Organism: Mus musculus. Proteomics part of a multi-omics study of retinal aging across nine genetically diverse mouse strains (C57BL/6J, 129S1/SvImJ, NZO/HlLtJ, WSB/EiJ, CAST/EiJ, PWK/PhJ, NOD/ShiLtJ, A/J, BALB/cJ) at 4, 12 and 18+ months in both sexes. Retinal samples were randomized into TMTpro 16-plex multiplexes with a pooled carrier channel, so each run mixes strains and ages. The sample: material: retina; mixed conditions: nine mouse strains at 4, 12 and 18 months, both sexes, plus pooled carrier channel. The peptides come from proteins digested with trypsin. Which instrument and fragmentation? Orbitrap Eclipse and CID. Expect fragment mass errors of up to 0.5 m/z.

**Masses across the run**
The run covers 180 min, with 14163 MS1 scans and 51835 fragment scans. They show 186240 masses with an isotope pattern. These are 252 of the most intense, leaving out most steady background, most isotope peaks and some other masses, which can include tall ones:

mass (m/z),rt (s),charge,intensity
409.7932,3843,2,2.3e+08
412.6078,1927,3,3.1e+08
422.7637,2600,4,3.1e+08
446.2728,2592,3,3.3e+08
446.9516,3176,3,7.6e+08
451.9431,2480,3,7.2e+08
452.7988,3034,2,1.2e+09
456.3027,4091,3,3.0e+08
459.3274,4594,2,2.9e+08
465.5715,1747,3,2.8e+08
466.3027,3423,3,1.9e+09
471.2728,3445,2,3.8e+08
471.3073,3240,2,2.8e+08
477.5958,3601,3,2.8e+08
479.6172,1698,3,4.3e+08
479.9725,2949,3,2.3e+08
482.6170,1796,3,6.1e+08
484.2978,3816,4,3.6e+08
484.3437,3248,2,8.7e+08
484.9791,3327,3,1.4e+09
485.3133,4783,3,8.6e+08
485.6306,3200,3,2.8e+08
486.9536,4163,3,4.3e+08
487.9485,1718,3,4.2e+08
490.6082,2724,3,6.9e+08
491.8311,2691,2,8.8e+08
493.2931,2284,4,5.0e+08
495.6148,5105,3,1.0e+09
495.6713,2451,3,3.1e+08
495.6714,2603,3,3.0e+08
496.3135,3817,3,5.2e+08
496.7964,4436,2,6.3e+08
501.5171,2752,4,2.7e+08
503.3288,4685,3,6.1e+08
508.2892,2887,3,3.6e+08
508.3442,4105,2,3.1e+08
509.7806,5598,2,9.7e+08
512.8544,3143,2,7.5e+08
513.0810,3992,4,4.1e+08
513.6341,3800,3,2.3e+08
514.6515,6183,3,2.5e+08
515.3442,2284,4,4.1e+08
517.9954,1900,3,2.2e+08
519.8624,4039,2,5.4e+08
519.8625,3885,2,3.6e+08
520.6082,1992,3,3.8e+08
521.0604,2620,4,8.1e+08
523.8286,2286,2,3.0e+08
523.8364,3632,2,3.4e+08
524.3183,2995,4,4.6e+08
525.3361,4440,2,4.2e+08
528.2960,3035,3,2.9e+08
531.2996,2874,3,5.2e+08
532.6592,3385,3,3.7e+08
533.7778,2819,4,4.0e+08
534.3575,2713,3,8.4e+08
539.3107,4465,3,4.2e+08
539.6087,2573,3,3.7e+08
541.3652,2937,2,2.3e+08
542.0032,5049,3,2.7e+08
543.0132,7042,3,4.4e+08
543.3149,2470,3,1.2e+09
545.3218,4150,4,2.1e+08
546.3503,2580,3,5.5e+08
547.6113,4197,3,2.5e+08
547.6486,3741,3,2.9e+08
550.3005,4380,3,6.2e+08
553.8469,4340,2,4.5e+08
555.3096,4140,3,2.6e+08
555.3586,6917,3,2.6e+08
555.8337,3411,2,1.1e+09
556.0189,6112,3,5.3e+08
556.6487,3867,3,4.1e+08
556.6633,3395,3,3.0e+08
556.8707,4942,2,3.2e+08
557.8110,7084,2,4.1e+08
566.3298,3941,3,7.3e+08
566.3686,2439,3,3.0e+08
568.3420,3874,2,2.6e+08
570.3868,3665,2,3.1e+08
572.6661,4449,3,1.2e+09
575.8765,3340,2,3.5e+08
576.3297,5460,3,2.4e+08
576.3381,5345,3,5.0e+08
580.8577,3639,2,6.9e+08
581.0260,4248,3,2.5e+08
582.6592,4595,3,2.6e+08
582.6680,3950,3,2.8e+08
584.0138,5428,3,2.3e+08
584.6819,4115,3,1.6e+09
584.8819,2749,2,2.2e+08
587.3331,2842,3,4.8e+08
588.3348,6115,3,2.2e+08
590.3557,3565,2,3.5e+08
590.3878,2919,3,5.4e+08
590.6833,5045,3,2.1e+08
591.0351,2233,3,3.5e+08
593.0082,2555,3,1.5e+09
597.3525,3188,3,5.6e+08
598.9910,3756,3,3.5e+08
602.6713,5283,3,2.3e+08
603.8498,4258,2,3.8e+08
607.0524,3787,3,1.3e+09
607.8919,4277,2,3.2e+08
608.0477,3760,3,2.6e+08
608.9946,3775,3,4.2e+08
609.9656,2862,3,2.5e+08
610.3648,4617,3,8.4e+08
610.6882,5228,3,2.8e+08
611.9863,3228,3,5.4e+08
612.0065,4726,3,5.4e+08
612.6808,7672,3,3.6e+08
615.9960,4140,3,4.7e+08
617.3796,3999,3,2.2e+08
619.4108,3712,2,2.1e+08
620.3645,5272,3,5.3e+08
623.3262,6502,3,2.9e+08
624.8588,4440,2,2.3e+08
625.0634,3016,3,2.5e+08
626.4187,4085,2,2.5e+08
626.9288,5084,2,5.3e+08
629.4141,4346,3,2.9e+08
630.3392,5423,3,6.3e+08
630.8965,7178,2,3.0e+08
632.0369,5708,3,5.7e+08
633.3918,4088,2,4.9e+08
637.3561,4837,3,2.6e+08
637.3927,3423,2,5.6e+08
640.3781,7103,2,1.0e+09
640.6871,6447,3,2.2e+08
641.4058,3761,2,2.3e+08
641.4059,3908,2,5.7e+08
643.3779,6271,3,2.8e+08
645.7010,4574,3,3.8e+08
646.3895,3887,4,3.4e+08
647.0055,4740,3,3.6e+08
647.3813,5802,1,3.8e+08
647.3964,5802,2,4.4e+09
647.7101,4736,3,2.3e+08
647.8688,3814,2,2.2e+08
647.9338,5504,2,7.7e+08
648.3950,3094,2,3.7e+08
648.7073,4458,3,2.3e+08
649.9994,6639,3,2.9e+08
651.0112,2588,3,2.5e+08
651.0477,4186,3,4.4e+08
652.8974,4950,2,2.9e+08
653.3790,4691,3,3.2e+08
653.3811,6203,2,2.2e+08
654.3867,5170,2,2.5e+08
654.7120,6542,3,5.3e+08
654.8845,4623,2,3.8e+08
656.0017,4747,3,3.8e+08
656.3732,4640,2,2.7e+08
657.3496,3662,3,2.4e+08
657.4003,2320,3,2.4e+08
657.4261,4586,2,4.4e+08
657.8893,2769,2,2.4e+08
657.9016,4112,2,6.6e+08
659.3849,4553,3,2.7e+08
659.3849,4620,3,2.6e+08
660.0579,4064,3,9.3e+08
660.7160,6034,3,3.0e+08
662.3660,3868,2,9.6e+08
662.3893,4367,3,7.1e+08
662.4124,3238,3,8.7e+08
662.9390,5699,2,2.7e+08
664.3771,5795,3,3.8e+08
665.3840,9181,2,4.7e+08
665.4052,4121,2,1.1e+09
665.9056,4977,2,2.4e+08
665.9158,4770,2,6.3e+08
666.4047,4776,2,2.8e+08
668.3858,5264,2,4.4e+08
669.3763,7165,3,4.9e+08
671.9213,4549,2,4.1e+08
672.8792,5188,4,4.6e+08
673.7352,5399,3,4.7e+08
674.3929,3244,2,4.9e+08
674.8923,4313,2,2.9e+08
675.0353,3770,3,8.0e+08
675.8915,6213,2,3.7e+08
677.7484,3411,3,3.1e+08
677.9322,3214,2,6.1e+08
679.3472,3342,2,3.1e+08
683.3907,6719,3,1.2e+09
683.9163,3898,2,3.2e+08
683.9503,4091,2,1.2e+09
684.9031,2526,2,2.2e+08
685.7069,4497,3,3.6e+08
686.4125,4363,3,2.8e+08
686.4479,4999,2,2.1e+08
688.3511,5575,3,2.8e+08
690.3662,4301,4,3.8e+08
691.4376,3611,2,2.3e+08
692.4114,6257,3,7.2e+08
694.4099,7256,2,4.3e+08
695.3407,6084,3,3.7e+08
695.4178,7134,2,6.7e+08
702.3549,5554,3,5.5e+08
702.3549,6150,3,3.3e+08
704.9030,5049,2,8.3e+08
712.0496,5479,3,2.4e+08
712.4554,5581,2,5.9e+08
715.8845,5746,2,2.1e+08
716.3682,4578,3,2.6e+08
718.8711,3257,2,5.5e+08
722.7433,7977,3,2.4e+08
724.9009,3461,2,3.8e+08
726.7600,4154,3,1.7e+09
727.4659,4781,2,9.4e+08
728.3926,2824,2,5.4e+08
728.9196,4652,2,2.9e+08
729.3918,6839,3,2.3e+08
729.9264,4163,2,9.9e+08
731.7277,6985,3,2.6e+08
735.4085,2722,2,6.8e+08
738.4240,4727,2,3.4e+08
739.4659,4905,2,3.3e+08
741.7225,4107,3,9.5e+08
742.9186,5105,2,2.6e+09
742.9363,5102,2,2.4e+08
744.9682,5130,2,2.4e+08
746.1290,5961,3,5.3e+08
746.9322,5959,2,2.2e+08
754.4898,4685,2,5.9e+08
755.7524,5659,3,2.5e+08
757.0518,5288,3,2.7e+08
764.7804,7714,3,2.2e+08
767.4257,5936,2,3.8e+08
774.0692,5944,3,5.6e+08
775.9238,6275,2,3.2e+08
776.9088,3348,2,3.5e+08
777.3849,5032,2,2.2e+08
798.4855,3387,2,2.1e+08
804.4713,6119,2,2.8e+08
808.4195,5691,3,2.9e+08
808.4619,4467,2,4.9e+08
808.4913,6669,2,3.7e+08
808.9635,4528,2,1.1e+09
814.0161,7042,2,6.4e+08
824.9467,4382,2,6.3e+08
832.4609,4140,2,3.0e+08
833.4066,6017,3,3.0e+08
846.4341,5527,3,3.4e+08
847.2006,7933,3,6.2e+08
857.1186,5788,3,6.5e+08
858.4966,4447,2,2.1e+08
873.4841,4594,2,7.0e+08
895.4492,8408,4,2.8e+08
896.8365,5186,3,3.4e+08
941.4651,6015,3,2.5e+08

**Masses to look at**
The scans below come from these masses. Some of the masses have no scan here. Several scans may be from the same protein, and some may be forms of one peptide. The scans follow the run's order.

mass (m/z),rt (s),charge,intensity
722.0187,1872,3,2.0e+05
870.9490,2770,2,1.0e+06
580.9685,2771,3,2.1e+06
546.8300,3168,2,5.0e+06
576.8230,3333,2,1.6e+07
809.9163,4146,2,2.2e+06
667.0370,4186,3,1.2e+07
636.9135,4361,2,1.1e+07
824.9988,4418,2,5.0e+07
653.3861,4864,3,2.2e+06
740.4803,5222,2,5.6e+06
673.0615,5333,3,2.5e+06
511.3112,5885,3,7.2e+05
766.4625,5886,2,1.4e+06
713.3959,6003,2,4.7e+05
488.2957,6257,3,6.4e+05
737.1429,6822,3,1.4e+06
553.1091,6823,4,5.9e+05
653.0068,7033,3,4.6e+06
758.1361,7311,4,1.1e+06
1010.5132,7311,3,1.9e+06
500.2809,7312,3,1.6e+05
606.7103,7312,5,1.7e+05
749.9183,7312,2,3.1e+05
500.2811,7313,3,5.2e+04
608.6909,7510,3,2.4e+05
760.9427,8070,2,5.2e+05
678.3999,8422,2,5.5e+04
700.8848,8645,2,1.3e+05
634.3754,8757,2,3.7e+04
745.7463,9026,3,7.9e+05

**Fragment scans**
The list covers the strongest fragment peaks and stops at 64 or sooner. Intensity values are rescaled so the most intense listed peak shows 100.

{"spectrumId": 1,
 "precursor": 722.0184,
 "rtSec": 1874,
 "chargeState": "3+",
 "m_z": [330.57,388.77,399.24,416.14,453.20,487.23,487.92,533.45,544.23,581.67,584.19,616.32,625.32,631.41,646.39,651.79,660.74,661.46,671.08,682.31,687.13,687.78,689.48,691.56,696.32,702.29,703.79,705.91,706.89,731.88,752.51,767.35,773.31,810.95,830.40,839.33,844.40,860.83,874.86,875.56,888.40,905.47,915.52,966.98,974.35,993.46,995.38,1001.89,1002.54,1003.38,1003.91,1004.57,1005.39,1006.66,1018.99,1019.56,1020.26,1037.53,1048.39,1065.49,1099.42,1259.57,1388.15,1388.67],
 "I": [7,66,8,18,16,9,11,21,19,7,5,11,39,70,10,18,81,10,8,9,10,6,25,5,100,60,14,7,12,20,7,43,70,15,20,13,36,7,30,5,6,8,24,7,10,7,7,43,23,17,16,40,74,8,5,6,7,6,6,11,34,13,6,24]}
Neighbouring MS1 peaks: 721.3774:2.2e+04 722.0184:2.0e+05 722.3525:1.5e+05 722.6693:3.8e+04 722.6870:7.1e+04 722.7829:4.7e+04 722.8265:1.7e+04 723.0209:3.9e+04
Annotated peaks: y(4) 416.14; y(5) +A 487.23; y(6) +G 544.23; y(7) +S 631.41; y(8) +A 702.29; y(9) +A 773.31; y(10) +A 844.40; y(11) +A 915.52; y(12) +S 1002.54; y(13) +P 1099.42; y(14) +C[Carbamidomethyl] 1259.57; y(15) +E 1388.67; y(16)²⁺ +D 752.51; b(3) +[TMTpro]-RAE 661.46; b(4)²⁺ +D 388.77; b(5) +E 905.47; b(5)²⁺ 453.20; b(6) +C[Carbamidomethyl] 1065.49; b(6)²⁺ 533.45; b(7)²⁺ +P 581.67; b(8)²⁺ +S 625.32; b(9)²⁺ +A 660.74; b(10)²⁺ +A 696.32; b(11)²⁺ +A 731.88; b(12)²⁺ +A 767.35; b(13)²⁺ +S 810.95; b(14)²⁺ +G 839.33; b(15)²⁺ +A 874.86; b(18)²⁺ +PGS 995.38; y(4)-NH3 399.24; b(5)-NH3 888.40; b(6)-NH3 1048.39; b(9)-H2O²⁺ 651.79; b(14)-H2O²⁺ 830.40; a(6) 1037.53; y(12) 13C 1003.38
Peptide: [TMTpro]-RAEDEC[Carbamidomethyl]PSAAAASGAPGSR
Probability: 99%
Source protein: PRKC apoptosis WT1 regulator protein (Pawr, Q925B0)

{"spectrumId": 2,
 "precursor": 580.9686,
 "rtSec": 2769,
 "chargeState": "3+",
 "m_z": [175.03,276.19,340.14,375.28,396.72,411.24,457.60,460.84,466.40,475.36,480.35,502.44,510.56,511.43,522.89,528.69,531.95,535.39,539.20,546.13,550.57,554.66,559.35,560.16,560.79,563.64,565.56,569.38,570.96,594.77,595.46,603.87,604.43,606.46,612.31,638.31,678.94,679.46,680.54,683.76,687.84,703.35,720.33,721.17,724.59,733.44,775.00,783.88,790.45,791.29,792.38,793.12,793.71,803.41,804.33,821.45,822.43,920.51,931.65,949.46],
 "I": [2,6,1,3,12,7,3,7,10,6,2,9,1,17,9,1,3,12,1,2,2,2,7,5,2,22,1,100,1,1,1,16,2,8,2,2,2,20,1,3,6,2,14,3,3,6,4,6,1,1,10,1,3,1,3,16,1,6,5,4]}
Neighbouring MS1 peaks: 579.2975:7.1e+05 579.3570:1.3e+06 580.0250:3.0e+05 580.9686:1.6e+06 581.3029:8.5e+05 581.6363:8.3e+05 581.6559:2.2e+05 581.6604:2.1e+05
Annotated peaks: y(2) +TR 276.19; y(3) +V 375.28; y(4) +C[Carbamidomethyl] 535.39; y(5) +A 606.46; y(6) +N 720.33; y(7) +T 821.45; y(7)²⁺ 411.24; y(8) +Q 949.46; y(9)²⁺ +L 531.95; b(4) 679.46; b(5) +L 792.38; b(5)²⁺ 396.72; b(6) +Q 920.51; b(6)²⁺ 460.84; b(7)²⁺ +T 511.43; b(9)²⁺ +NA 603.87; b(11)²⁺ +C[Carbamidomethyl]V 733.44; b(12)²⁺ +T 783.88; y(8)-H2O²⁺ 466.40; y(9)-H2O²⁺ 522.89; b(7)-H2O²⁺ 502.44; b(8)-H2O²⁺ 559.35; b(11)-H2O²⁺ 724.59; b(12)-H2O²⁺ 775.00; b(4) 13C 680.54; y(6) 13C 721.17; y(7) 13C 822.43
Peptide: [TMTpro]-TSADLQTNAC[Carbamidomethyl]VTR
Probability: 99%
Source protein: Arsenite methyltransferase (As3mt, Q91WU5)

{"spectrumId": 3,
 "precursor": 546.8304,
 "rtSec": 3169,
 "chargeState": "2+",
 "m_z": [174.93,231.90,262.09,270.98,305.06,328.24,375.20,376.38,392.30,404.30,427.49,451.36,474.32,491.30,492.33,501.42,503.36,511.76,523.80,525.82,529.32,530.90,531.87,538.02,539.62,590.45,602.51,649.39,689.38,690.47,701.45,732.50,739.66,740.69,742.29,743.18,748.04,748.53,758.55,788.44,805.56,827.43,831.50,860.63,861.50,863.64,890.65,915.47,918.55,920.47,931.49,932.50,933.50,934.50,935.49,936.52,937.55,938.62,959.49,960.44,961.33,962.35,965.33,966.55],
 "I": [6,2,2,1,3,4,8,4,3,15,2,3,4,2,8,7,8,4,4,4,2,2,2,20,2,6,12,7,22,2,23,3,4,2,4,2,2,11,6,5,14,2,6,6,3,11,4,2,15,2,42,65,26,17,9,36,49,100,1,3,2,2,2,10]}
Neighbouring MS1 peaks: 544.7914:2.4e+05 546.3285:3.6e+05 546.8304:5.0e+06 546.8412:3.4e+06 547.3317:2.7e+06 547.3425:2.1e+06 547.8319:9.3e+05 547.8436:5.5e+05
Annotated peaks: y(3) +GC[Carbamidomethyl]R 392.30; y(4) +V 491.30; y(5) +V 590.45; y(6) +V 689.38; b(1) +[TMTpro]-V 404.30; b(2) +V 503.36; b(3) +V 602.51; b(4) +V 701.45; b(5) +G 758.55; b(6) +C[Carbamidomethyl] 918.55; y(3)-NH3 375.20; y(4)-NH3 474.32; a(6) 890.65; parent-H2O²⁺ 538.02; y(6) 13C 690.47
Peptide: [TMTpro]-VVVVGC[Carbamidomethyl]R
Probability: 99%
Source protein: Quinone oxidoreductase (Cryz, P47199)

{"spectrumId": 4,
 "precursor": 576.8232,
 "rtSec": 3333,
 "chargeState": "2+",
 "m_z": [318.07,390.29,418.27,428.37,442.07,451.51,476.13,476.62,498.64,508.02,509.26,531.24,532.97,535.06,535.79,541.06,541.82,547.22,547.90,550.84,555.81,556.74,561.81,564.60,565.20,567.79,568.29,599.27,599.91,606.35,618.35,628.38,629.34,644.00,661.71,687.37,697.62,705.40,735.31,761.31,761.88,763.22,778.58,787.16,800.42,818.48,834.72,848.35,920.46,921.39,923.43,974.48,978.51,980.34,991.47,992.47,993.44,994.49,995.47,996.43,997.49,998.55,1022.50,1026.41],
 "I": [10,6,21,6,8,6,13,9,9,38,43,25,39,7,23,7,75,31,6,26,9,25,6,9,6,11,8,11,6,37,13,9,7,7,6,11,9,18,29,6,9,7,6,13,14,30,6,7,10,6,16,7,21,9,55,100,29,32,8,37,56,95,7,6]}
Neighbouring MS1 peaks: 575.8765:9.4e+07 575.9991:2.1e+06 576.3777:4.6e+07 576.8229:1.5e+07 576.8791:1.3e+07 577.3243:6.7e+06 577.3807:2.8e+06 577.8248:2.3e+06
Annotated peaks: y(5) 606.35; y(6) +E 735.31; b(1) +[TMTpro]-I 418.27; b(2) +E 547.22; b(3) +A 618.35; b(4) +S 705.40; b(5) +L 818.48; b(6) +C[Carbamidomethyl] 978.51; y(2)-NH3 318.07; b(4)-H2O 687.37; b(5)-H2O 800.42; a(1) 390.29; parent-H2O²⁺ 567.79
Peptide: [TMTpro]-IEASLC[Carbamidomethyl]R
Probability: 99%
Source protein: Guanine nucleotide-binding protein G(I)/G(S)/G(O) subunit gamma-3 (Gng3, P63216)

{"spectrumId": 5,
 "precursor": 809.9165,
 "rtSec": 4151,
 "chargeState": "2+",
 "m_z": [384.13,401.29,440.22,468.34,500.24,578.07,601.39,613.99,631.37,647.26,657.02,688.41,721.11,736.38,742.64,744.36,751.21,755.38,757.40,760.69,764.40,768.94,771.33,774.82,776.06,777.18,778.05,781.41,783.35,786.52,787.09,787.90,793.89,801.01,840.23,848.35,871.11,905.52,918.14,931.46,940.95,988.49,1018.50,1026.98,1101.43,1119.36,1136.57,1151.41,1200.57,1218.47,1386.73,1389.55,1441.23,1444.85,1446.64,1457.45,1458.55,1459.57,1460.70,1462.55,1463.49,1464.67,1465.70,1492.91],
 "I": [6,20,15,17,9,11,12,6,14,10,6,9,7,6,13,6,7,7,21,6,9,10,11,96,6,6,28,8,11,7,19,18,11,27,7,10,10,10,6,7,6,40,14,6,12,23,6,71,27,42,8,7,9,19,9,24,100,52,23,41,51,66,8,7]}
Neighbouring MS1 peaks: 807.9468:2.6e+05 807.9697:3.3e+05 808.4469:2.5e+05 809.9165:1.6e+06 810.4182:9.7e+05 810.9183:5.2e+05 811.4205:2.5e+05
Annotated peaks: y(3) +PER 401.29; y(4) +V 500.24; y(5) +T 601.39; y(7) +GL 771.33; y(8) +C[Carbamidomethyl] 931.46; y(9) +G 988.49; y(10) +Y 1151.41; b(1) +[TMTpro]-Y 468.34; b(2) +Y 631.37; b(3) +G 688.41; b(4) +C[Carbamidomethyl] 848.35; b(5) +G 905.52; b(6) +L 1018.50; b(7) +T 1119.36; b(8) +V 1218.47; b(10) +PE 1444.85; y(3)-NH3 384.13; b(7)-H2O 1101.43; b(8)-H2O 1200.57; a(1) 440.22; parent-H2O²⁺ 801.01
Peptide: [TMTpro]-YYGC[Carbamidomethyl]GLTVPER
Probability: 99%
Source protein: Arsenite methyltransferase (As3mt, Q91WU5)

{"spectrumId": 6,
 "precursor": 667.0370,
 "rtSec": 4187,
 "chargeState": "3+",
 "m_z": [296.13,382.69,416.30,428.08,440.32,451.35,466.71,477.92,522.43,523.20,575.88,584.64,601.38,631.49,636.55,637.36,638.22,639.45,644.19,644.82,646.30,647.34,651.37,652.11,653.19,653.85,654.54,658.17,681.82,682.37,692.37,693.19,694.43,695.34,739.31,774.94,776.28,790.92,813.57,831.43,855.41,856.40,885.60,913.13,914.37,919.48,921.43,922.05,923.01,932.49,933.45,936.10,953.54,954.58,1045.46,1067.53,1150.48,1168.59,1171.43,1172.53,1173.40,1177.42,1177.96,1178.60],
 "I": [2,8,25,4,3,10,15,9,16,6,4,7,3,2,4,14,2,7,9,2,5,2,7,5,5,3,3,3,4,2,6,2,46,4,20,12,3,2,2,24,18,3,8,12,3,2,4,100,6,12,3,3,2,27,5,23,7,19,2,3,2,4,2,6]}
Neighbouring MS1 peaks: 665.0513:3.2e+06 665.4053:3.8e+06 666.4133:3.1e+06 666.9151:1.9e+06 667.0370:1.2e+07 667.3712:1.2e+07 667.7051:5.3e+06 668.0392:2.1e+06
Annotated peaks: y(1) +K[TMTpro] 451.35; y(2) +A 522.43; y(3) +D 637.36; y(4) +G 694.43; y(5) +H 831.43; y(5)²⁺ 416.30; y(6) +T 932.49; y(6)²⁺ 466.71; y(9)²⁺ +YVI 654.54; y(11)²⁺ +IC[Carbamidomethyl] 790.92; b(3) +[TMTpro]-NIC[Carbamidomethyl] 692.37; b(4) +Y 855.41; b(5) +V 954.58; b(5)²⁺ 477.92; b(6) +I 1067.53; b(7) +T 1168.59; b(9)²⁺ +HG 681.82; b(10)²⁺ +D 739.31; b(11)²⁺ +A 774.94; b(7)-H2O²⁺ 575.88; y(3) 13C 638.22; b(3) 13C 693.19; y(4) 13C 695.34; b(4) 13C 856.40; y(6) 13C 933.45
Peptide: [TMTpro]-NIC[Carbamidomethyl]YVITHGDAK[TMTpro]
Probability: 99%
Source protein: Myosin regulatory light chain 11 (Myl11, P97457)

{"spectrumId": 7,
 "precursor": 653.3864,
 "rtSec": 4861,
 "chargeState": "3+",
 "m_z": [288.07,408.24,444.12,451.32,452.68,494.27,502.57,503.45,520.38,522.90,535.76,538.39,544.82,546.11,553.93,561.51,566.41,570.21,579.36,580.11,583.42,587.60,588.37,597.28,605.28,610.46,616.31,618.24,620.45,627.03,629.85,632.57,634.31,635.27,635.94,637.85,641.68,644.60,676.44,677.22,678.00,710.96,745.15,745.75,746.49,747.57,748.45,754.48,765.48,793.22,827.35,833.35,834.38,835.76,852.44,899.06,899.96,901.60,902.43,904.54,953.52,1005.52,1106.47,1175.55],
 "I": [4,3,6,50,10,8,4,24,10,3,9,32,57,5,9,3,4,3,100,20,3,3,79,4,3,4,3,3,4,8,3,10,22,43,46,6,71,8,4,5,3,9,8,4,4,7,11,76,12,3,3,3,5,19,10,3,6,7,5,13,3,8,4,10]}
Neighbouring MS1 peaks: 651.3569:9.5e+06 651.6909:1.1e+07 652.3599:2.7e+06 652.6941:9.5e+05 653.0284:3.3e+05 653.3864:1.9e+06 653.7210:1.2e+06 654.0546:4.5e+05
Annotated peaks: y(1) +K[TMTpro] 451.32; y(2) +S 538.39; y(4) +LN 765.48; y(5) +S 852.44; y(6) +T 953.52; b(3) +[TMTpro]-TLL 632.57; b(4) +N 746.49; b(6) +SA 904.54; b(6)²⁺ 452.68; b(7) +T 1005.52; b(7)²⁺ 503.45; b(8)²⁺ +T 553.93; b(11)²⁺ +SLN 710.96; b(12)²⁺ +S 754.48; y(2)-H2O 520.38; y(3)-H2O 634.31; y(4)-NH3 748.45; b(7)-H2O²⁺ 494.27; b(8)-H2O²⁺ 544.82; b(9)-H2O²⁺ 588.37
Peptide: [TMTpro]-TLLNSATTSLNSK[TMTpro]
Probability: 99%
Source protein: T-complex protein 1 subunit delta (Cct4, P80315)

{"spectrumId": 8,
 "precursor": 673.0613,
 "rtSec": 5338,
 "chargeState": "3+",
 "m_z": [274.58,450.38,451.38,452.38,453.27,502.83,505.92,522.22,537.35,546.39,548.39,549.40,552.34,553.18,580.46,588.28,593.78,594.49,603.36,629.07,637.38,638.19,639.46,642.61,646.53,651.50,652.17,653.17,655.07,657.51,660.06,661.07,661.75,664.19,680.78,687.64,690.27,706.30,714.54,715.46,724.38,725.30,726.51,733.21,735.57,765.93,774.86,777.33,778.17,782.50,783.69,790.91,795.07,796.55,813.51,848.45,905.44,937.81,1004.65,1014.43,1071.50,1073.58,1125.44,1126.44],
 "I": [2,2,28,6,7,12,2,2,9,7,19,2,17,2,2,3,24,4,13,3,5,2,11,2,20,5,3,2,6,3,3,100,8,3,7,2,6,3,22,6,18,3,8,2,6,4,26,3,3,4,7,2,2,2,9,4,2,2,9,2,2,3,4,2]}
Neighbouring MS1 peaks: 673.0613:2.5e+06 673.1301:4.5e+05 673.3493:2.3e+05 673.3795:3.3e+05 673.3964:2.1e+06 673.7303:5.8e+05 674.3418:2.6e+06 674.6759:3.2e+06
Annotated peaks: y(1) +K[TMTpro] 451.38; y(2) +T 552.34; y(3) +S 639.46; y(4) +S 726.51; y(5) +S 813.51; b(4) 735.57; b(7) +IGV 1004.65; b(7)²⁺ 502.83; b(8)²⁺ +S 546.39; b(10)²⁺ +LS 646.53; b(8)-H2O²⁺ 537.35; b(9)-H2O²⁺ 593.78; b(12)-H2O²⁺ 724.38; b(13)-H2O²⁺ 774.86; y(1) 13C 452.38; y(2) 13C 553.18
Peptide: [TMTpro]-ETSIIGVSLSSSTK[TMTpro]
Probability: 99%
Source protein: Quinone oxidoreductase (Cryz, P47199)

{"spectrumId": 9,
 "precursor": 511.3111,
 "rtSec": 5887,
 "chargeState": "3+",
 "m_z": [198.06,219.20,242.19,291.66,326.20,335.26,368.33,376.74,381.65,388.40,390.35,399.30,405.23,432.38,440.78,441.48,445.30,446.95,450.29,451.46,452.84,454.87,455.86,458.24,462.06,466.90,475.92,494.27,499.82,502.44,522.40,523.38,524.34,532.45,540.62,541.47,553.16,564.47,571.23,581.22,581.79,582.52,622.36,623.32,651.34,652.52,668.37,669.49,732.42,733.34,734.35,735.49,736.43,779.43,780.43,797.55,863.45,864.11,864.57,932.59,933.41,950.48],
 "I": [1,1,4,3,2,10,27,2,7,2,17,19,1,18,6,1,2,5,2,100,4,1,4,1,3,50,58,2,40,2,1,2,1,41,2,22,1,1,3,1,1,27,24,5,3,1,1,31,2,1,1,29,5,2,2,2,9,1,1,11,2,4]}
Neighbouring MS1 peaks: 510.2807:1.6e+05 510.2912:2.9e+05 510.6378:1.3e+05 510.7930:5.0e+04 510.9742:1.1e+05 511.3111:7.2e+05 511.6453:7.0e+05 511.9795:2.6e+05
Annotated peaks: y(1) +K[TMTpro] 451.46; y(2) +M 582.52; y(2)²⁺ 291.66; y(3) +S 669.49; y(3)²⁺ 335.26; y(4) +Q 797.55; y(4)²⁺ 399.30; y(5)²⁺ +I 455.86; b(3) +[TMTpro]-FGL 622.36; b(4) +I 735.49; b(4)²⁺ 368.33; b(5) +Q 863.45; b(5)²⁺ 432.38; b(6) +S 950.48; b(6)²⁺ 475.92; y(3)-H2O 651.34; y(4)-H2O²⁺ 390.35; y(5)-H2O²⁺ 446.95; b(6)-H2O 932.59; b(6)-H2O²⁺ 466.90; b(3) 13C 623.32; y(3)-H2O 13C 652.52; b(4) 13C 736.43; b(6)-H2O 13C 933.41
Peptide: [TMTpro]-FGLIQSMK[TMTpro]
Probability: 99%
Source protein: IST1 homolog (Ist1, Q9CX00)

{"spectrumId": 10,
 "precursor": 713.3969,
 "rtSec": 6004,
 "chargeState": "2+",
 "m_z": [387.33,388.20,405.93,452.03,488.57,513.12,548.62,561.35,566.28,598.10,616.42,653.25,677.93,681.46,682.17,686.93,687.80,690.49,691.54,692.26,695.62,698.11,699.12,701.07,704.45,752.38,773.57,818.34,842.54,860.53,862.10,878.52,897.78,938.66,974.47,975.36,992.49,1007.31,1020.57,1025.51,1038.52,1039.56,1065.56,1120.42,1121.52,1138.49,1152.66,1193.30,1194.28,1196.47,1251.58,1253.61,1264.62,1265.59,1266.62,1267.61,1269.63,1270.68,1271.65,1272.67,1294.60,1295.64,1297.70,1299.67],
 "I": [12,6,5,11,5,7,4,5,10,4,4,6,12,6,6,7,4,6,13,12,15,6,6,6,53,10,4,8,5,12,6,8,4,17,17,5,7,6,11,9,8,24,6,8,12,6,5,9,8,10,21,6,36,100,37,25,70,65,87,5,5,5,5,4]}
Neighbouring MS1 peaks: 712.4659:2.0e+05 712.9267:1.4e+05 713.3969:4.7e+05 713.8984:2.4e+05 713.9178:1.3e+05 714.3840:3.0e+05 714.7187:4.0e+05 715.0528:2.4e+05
Annotated peaks: y(6) 773.57; y(6)²⁺ 387.33; y(7) +S 860.53; y(8) +C[Carbamidomethyl] 1020.57; b(2) +[TMTpro]-TC[Carbamidomethyl] 566.28; b(3) +S 653.25; b(4) +V 752.38; b(6) +WS 1025.51; b(7) +L 1138.49; b(8) +L 1251.58; y(7)-H2O 842.54; parent-H2O²⁺ 704.45
Peptide: [TMTpro]-TC[Carbamidomethyl]SVWSLLR
Probability: 99%
Source protein: Phosphatidylinositol-3,5-bisphosphate 3-phosphatase MTMR3 (Mtmr3, Q8K296)

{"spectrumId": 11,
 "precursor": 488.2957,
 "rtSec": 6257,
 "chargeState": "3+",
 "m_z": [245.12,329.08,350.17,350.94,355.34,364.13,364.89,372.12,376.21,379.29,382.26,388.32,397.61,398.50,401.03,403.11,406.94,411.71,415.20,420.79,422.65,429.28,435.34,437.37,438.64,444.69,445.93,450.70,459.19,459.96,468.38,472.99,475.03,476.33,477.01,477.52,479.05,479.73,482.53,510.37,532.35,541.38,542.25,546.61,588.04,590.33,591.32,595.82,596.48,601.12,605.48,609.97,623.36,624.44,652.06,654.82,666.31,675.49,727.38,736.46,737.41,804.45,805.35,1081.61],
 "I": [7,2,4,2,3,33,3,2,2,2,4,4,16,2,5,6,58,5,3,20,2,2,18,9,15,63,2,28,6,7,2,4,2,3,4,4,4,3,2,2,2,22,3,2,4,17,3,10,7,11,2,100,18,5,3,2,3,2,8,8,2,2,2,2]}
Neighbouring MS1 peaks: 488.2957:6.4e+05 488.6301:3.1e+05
Annotated peaks: y(2) +LL 245.12; y(3) +H 382.26; y(5) +LQ 623.36; y(6) +I 736.46; y(7)²⁺ +H 437.37; b(1) +[TMTpro]-A 376.21; b(3) +VD 590.33; b(4) +H 727.38; b(5)²⁺ +I 420.79; b(7) +LQ 1081.61; b(7)²⁺ 541.38; b(8)²⁺ +H 609.97; b(8)³⁺ 406.94; b(9)²⁺ +L 666.31; b(9)³⁺ 444.69; b(8)-H2O²⁺ 601.12; b(4)²⁺ or y(3)-H2O 364.13; b(3) 13C 591.32; y(5) 13C 624.44; y(6) 13C 737.41
Peptide: [TMTpro]-AVDHILQHLL
Probability: 99%
Source protein: Haloacid dehalogenase-like hydrolase domain-containing protein 2 (Hdhd2, Q3UGR5)

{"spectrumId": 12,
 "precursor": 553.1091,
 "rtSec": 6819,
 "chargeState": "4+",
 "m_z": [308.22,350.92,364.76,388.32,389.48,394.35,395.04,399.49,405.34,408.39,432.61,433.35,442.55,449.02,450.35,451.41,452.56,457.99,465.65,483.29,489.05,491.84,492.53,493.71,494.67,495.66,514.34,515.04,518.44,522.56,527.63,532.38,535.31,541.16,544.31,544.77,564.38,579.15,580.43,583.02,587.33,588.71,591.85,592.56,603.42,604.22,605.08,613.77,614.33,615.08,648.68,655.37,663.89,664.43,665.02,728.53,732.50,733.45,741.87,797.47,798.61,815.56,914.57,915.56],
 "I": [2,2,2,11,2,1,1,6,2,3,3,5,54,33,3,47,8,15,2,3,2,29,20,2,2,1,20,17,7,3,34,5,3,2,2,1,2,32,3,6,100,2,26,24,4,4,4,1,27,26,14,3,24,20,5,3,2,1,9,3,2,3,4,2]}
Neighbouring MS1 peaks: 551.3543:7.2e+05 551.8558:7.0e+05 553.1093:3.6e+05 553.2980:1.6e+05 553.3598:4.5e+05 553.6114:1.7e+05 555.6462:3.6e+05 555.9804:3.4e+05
Annotated peaks: y(1) +K[TMTpro] 451.41; y(2)²⁺ +K[TMTpro] 442.55; y(3)²⁺ +V 491.84; y(4)²⁺ +A 527.63; y(5)²⁺ +E 591.85; y(6)²⁺ +L 648.68; y(8)²⁺ +SV 741.87; b(2) +[TMTpro]-VN 518.44; b(4) +PL 728.53; b(5) +S 815.56; b(6) +V 914.57; b(6)²⁺ 457.99; b(7)²⁺ +L 514.34; b(8)²⁺ +E 579.15; b(9)²⁺ +A 614.33; b(10)²⁺ +V 663.89; b(6)-H2O²⁺ 449.02; a(3) 587.33; y(1) 13C 452.56; b(6) 13C 915.56
Peptide: [TMTpro]-VNPLSVLEAVK[TMTpro]K[TMTpro]
Probability: 99%
Source protein: Peroxiredoxin-like 2A (Prxl2a, Q9CYH2)

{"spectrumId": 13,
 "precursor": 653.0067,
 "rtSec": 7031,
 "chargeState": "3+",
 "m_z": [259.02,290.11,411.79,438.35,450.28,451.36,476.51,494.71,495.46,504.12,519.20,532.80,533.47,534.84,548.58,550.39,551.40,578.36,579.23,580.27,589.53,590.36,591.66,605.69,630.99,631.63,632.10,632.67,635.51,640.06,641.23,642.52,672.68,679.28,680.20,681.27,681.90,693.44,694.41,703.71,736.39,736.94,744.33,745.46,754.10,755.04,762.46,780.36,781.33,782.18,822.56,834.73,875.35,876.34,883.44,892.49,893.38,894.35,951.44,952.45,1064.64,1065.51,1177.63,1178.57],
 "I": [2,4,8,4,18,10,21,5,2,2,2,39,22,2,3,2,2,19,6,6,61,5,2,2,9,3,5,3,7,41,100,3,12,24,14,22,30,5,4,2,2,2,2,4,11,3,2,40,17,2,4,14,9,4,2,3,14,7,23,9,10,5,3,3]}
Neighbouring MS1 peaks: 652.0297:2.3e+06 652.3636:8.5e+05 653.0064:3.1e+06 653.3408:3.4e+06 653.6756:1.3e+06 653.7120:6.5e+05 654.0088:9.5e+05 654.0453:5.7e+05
Annotated peaks: y(2) +DR 290.11; y(3) +C[Carbamidomethyl] 450.28; y(4) +Q 578.36; y(5) +T 679.28; y(6) +T 780.36; y(7) +L 893.38; b(3) +[TMTpro]-QFL 693.44; b(4) +E 822.56; b(5) +E 951.44; b(5)²⁺ 476.51; b(6) +L 1064.64; b(6)²⁺ 532.80; b(7) +L 1177.63; b(7)²⁺ 589.53; b(8)²⁺ +T 640.06; b(11)²⁺ +TQC[Carbamidomethyl] 834.73; y(7)-H2O 875.35; b(8)-H2O²⁺ 630.99; b(10)-H2O²⁺ 745.46; b(9)-H2O²⁺ or y(11)-NH3²⁺ 681.27; y(4) 13C 579.23; y(5) 13C 680.20; y(6) 13C 781.33; y(7)-H2O 13C 876.34; y(7) 13C 894.35; b(5) 13C 952.45; b(6) 13C 1065.51
Peptide: [TMTpro]-QFLEELLTTQC[Carbamidomethyl]DR
Probability: 99%
Source protein: Myosin regulatory light chain 11 (Myl11, P97457)

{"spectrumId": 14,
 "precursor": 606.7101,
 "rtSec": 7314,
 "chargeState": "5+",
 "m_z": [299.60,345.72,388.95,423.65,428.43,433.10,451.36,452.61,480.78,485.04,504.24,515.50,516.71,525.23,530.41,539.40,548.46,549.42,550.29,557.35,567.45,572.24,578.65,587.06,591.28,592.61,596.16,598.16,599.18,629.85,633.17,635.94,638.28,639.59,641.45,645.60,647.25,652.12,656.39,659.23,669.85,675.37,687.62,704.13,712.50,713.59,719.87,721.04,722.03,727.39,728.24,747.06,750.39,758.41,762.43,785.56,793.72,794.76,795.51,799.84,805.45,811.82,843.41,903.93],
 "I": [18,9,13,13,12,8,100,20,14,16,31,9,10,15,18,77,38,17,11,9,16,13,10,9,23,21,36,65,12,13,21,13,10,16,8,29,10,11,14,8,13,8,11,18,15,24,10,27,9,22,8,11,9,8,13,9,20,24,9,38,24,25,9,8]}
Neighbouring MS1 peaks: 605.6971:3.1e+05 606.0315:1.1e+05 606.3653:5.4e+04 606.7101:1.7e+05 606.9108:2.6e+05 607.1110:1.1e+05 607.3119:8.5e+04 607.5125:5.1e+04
Annotated peaks: y(1) +K[TMTpro] 451.36; y(2) +F 598.16; y(3) +E 727.39; b(2) +[TMTpro]-AG 433.10; b(3) +A 504.24; b(4) +E 633.17; b(9)²⁺ 539.40; b(11)²⁺ +FS 656.39; y(2) 13C 599.18; y(3) 13C 728.24
Peptide: [TMTpro]-AGAEGSSNVFSMFDQTQIQEFK[TMTpro]
Probability: 99%
Source protein: Myosin regulatory light chain 11 (Myl11, P97457)

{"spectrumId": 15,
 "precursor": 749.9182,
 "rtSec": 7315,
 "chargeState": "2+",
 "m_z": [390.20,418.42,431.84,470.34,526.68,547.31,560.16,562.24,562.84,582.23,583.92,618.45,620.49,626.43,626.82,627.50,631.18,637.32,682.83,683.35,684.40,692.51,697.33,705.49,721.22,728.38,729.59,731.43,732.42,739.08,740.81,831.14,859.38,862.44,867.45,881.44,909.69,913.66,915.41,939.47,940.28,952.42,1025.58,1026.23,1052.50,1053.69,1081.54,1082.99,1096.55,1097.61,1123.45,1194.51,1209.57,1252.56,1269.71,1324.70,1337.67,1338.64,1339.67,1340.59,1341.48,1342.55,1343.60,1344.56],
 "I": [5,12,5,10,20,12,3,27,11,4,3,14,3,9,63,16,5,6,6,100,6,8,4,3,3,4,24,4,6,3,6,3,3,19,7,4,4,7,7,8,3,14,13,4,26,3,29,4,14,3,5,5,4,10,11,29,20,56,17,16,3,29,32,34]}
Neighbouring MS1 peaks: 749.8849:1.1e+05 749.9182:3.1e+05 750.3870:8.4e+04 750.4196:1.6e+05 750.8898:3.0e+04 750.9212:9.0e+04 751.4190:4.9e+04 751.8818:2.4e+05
Annotated peaks: y(5) 637.32; y(7) +ML 881.44; y(8) +A 952.42; y(9) +E 1081.54; b(1) +[TMTpro]-L 418.42; b(2) +E 547.31; b(3) +A 618.45; b(5) +ML 862.44; b(6) +Y 1025.58; b(7) +A 1096.55; b(8) +L 1209.57; b(9) +D 1324.70; b(4)-H2O 731.43; a(1) 390.20; b(7) 13C 1097.61
Peptide: [TMTpro]-LEAMLYALDR
Probability: 98%
Source protein: Metabotropic glutamate receptor 6 (Grm6, Q5NCH9)

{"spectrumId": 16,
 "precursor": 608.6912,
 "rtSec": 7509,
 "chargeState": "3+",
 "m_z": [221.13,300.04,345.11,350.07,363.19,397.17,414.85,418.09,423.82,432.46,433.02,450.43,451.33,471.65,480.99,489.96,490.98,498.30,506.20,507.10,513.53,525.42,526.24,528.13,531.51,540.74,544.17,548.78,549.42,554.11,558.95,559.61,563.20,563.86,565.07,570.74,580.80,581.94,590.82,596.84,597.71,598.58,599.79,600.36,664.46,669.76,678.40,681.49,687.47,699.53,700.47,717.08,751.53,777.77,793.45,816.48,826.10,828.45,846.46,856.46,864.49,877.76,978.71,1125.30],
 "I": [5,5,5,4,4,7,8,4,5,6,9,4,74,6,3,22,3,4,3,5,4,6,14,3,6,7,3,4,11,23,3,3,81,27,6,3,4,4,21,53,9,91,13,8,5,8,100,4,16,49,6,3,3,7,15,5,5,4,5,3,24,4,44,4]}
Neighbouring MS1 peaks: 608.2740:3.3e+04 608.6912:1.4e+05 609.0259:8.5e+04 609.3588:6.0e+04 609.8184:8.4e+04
Annotated peaks: y(1) +K[TMTpro] 451.33; y(2) +F 598.58; y(3) +T 699.53; b(2) +[TMTpro]-LI 531.51; b(3) +F 678.40; b(4) +D 793.45; b(5) +A 864.49; b(5)²⁺ 433.02; b(6) +N 978.71; b(6)²⁺ 489.96; b(7)²⁺ +F 563.20; b(9)²⁺ +TF 687.47; y(3)-H2O 681.49; y(3) 13C 700.47
Peptide: [TMTpro]-LIFDANFTFK[TMTpro]
Probability: 99%
Source protein: Arsenite methyltransferase (As3mt, Q91WU5)

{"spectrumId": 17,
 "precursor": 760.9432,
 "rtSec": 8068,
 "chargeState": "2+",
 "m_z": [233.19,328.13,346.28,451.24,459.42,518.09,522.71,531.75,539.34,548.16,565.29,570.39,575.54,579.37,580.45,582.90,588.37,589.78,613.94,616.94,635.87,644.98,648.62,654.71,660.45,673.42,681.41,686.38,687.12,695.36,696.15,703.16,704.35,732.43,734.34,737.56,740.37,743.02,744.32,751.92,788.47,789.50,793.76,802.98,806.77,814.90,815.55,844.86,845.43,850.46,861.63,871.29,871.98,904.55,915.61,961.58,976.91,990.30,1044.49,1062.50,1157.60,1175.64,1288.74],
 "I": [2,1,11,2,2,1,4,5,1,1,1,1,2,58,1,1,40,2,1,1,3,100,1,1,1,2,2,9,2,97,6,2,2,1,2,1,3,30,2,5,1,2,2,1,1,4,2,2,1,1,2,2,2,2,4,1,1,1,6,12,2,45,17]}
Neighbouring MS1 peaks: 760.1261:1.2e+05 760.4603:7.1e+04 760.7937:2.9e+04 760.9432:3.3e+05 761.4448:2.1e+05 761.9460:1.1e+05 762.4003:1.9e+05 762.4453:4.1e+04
Annotated peaks: y(2) +TL 233.19; y(3) +I 346.28; y(4) +I 459.42; b(4) 789.50; b(7) +DGT 1062.50; b(8) +I 1175.64; b(9) +I 1288.74; b(7)-H2O 1044.49; parent-H2O²⁺ 751.92
Peptide: [TMTpro]-LLEEDGTIITL
Probability: 99%
Source protein: Partitioning defective 6 homolog beta (Pard6b, Q9JK83)

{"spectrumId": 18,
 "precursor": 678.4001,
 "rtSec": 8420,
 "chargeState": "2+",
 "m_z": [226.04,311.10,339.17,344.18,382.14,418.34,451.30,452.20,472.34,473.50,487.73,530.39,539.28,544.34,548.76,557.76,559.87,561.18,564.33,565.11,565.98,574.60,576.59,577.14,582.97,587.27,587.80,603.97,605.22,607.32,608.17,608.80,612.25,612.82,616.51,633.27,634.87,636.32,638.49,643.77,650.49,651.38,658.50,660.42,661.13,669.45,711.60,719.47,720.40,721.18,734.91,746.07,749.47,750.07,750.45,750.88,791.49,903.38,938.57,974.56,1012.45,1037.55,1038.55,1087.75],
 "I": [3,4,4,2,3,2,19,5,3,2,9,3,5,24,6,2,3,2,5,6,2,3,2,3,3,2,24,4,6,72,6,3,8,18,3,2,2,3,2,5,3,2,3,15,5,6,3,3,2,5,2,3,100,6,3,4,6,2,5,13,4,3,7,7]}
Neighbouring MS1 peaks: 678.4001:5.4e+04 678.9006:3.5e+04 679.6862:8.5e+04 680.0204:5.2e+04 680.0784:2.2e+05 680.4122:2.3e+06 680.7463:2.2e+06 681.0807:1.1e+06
Annotated peaks: y(3) +ISY 382.14; y(5) +PQ 607.32; y(7) +AI 791.49; y(8) +F 938.57; b(1) +[TMTpro]-L 418.34; b(3) +FA 636.32; b(4) +I 749.47; b(6) +PQ 974.56; b(7) +I 1087.75; y(5) 13C 608.17
Peptide: [TMTpro]-LFAIPQISY
Probability: 99%
Source protein: Metabotropic glutamate receptor 6 (Grm6, Q5NCH9)

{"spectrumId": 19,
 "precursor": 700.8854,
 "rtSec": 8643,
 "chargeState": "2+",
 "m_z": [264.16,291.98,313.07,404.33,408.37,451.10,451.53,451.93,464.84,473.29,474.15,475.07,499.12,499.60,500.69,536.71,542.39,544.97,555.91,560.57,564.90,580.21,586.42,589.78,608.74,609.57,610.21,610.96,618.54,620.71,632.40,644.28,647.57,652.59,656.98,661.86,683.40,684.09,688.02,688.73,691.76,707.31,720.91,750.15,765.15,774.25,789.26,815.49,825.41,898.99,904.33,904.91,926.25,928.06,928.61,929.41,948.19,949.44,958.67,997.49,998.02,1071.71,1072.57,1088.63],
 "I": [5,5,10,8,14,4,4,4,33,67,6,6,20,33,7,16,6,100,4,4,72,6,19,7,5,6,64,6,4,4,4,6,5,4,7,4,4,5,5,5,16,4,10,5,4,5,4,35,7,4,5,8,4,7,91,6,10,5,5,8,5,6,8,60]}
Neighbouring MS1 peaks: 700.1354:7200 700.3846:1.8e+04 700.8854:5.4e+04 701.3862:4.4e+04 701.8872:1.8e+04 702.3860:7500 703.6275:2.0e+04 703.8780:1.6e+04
Annotated peaks: y(2) +MY 313.07; y(3) +C[Carbamidomethyl] 473.29; y(4) +L 586.42; y(8) 997.49; b(1) +[TMTpro]-V 404.33; b(5) 815.49; b(6) +L 928.61; b(7) +C[Carbamidomethyl] 1088.63; b(7)-NH3 1071.71; parent-H2O²⁺ 691.76; y(3) 13C 474.15
Peptide: [TMTpro]-VANLLLC[Carbamidomethyl]MY
Probability: 99%
Source protein: Ragulator complex protein LAMTOR2 (Lamtor2, Q9JHS3)

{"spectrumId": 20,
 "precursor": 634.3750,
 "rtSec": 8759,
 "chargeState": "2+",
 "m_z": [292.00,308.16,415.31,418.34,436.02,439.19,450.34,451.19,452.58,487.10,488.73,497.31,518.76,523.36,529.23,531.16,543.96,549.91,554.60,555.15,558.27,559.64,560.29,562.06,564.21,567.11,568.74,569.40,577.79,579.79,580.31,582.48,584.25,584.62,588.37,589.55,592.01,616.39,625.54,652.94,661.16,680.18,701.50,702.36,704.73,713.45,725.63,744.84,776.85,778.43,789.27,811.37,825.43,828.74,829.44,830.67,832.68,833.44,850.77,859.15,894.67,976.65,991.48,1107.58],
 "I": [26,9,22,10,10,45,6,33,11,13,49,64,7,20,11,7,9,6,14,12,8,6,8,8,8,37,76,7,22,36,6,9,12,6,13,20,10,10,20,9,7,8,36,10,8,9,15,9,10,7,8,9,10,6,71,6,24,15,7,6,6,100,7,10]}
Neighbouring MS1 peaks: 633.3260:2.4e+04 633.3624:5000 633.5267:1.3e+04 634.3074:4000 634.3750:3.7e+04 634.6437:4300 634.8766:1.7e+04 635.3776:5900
Annotated peaks: y(2) +C[Carbamidomethyl]L 292.00; y(3) +F 439.19; y(4) +Q 567.11; y(5) +I 680.18; b(1) +[TMTpro]-I 418.34; b(3) +GL 588.37; b(4) +I 701.50; b(5) +Q 829.44; b(6) +F 976.65; b(5)-H2O 811.37; a(3) 560.29; parent-H2O²⁺ 625.54; b(4) 13C 702.36
Peptide: [TMTpro]-IGLIQFC[Carbamidomethyl]L
Probability: 98%
Source protein: T-complex protein 1 subunit delta (Cct4, P80315)

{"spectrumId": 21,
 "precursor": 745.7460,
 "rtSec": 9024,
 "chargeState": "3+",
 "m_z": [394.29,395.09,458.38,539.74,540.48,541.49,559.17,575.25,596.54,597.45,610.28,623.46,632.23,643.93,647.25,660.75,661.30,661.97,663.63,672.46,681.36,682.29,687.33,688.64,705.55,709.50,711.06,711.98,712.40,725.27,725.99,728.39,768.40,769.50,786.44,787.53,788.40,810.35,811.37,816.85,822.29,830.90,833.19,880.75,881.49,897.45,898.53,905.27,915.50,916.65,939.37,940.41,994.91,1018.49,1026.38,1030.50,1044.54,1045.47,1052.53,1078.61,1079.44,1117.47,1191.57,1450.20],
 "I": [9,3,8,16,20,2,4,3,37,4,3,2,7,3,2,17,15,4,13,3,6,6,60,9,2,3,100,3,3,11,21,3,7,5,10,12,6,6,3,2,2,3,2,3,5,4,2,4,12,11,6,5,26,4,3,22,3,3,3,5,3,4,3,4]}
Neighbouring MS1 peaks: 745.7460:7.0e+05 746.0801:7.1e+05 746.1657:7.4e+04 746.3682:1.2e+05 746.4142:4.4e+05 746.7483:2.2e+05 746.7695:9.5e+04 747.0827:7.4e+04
Annotated peaks: y(8) 786.44; y(10) +EE 1044.54; b(3) +[TMTpro]-AQA 575.25; b(4) +L 688.64; b(5) +V 787.53; b(5)²⁺ 394.29; b(7) +QY 1078.61; b(7)²⁺ 539.74; b(8) +L 1191.57; b(8)²⁺ 596.54; b(9)²⁺ +E 660.75; b(10)²⁺ +E 725.27; b(15)²⁺ 994.91; b(16)²⁺ +A 1030.50; y(7)-NH3 672.46; y(8)-H2O 768.40; y(9) or b(6) 915.50; b(5) 13C 788.40; y(10) 13C 1045.47; b(7) 13C 1079.44
Peptide: [TMTpro]-AQALVQYLEEPLTQVAAS
Probability: 90%
Source protein: Ragulator complex protein LAMTOR2 (Lamtor2, Q9JHS3)

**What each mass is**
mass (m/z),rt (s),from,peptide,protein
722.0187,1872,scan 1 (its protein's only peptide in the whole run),[TMTpro]-RAEDEC[Carbamidomethyl]PSAAAASGAPGSR,Pawr (rests on one peptide)
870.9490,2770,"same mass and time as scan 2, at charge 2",[TMTpro]-TSADLQTNAC[Carbamidomethyl]VTR,As3mt
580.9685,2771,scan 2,[TMTpro]-TSADLQTNAC[Carbamidomethyl]VTR,As3mt
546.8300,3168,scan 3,[TMTpro]-VVVVGC[Carbamidomethyl]R,Cryz
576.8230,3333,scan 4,[TMTpro]-IEASLC[Carbamidomethyl]R,Gng3
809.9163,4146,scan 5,[TMTpro]-YYGC[Carbamidomethyl]GLTVPER,As3mt
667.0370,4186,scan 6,[TMTpro]-NIC[Carbamidomethyl]YVITHGDAK[TMTpro],Myl11
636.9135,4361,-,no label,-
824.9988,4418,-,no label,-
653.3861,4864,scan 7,[TMTpro]-TLLNSATTSLNSK[TMTpro],Cct4
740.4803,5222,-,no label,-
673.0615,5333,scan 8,[TMTpro]-ETSIIGVSLSSSTK[TMTpro],Cryz
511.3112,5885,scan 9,[TMTpro]-FGLIQSMK[TMTpro],Ist1
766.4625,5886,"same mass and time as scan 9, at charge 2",[TMTpro]-FGLIQSMK[TMTpro],Ist1
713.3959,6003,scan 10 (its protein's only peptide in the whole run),[TMTpro]-TC[Carbamidomethyl]SVWSLLR,Mtmr3 (rests on one peptide)
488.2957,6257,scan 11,[TMTpro]-AVDHILQHLL,Hdhd2
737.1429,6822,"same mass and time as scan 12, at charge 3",[TMTpro]-VNPLSVLEAVK[TMTpro]K[TMTpro],Prxl2a
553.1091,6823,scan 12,[TMTpro]-VNPLSVLEAVK[TMTpro]K[TMTpro],Prxl2a
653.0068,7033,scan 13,[TMTpro]-QFLEELLTTQC[Carbamidomethyl]DR,Myl11
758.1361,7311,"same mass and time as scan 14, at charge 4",[TMTpro]-AGAEGSSNVFSMFDQTQIQEFK[TMTpro],Myl11
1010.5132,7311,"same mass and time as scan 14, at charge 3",[TMTpro]-AGAEGSSNVFSMFDQTQIQEFK[TMTpro],Myl11
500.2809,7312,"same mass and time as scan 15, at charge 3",[TMTpro]-LEAMLYALDR,Grm6
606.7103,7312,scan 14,[TMTpro]-AGAEGSSNVFSMFDQTQIQEFK[TMTpro],Myl11
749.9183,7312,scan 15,[TMTpro]-LEAMLYALDR,Grm6
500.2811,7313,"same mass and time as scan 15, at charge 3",[TMTpro]-LEAMLYALDR,Grm6
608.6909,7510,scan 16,[TMTpro]-LIFDANFTFK[TMTpro],As3mt
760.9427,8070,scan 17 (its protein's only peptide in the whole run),[TMTpro]-LLEEDGTIITL,Pard6b (rests on one peptide)
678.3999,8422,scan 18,[TMTpro]-LFAIPQISY,Grm6
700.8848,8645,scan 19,[TMTpro]-VANLLLC[Carbamidomethyl]MY,Lamtor2
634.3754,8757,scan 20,[TMTpro]-IGLIQFC[Carbamidomethyl]L,Cct4
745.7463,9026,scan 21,[TMTpro]-AQALVQYLEEPLTQVAAS,Lamtor2

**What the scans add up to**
- Scans 2, 5 and 16: 3 peptides of Arsenite methyltransferase (As3mt, Q91WU5). These scans cover residues 24-36, 59-69 and 287-296 of its 376 residues.
- Scans 3 and 8: 2 peptides of Quinone oxidoreductase (Cryz, P47199). These scans cover residues 245-251 and 265-278 of its 331 residues.
- Scans 6, 13 and 14: 3 peptides of Myosin regulatory light chain 11 (Myl11, P97457). These scans cover residues 10-31, 118-130 and 155-166 of its 169 residues.
- Scans 7 and 20: 2 peptides of T-complex protein 1 subunit delta (Cct4, P80315). These scans cover residues 162-174 and 246-253 of its 539 residues.
- Scans 15 and 18: 2 peptides of Metabotropic glutamate receptor 6 (Grm6, Q5NCH9). These scans cover residues 63-72 and 160-168 of its 871 residues.
- Scans 19 and 21: 2 peptides of Ragulator complex protein LAMTOR2 (Lamtor2, Q9JHS3). These scans cover residues 86-94 and 108-125 of its 125 residues.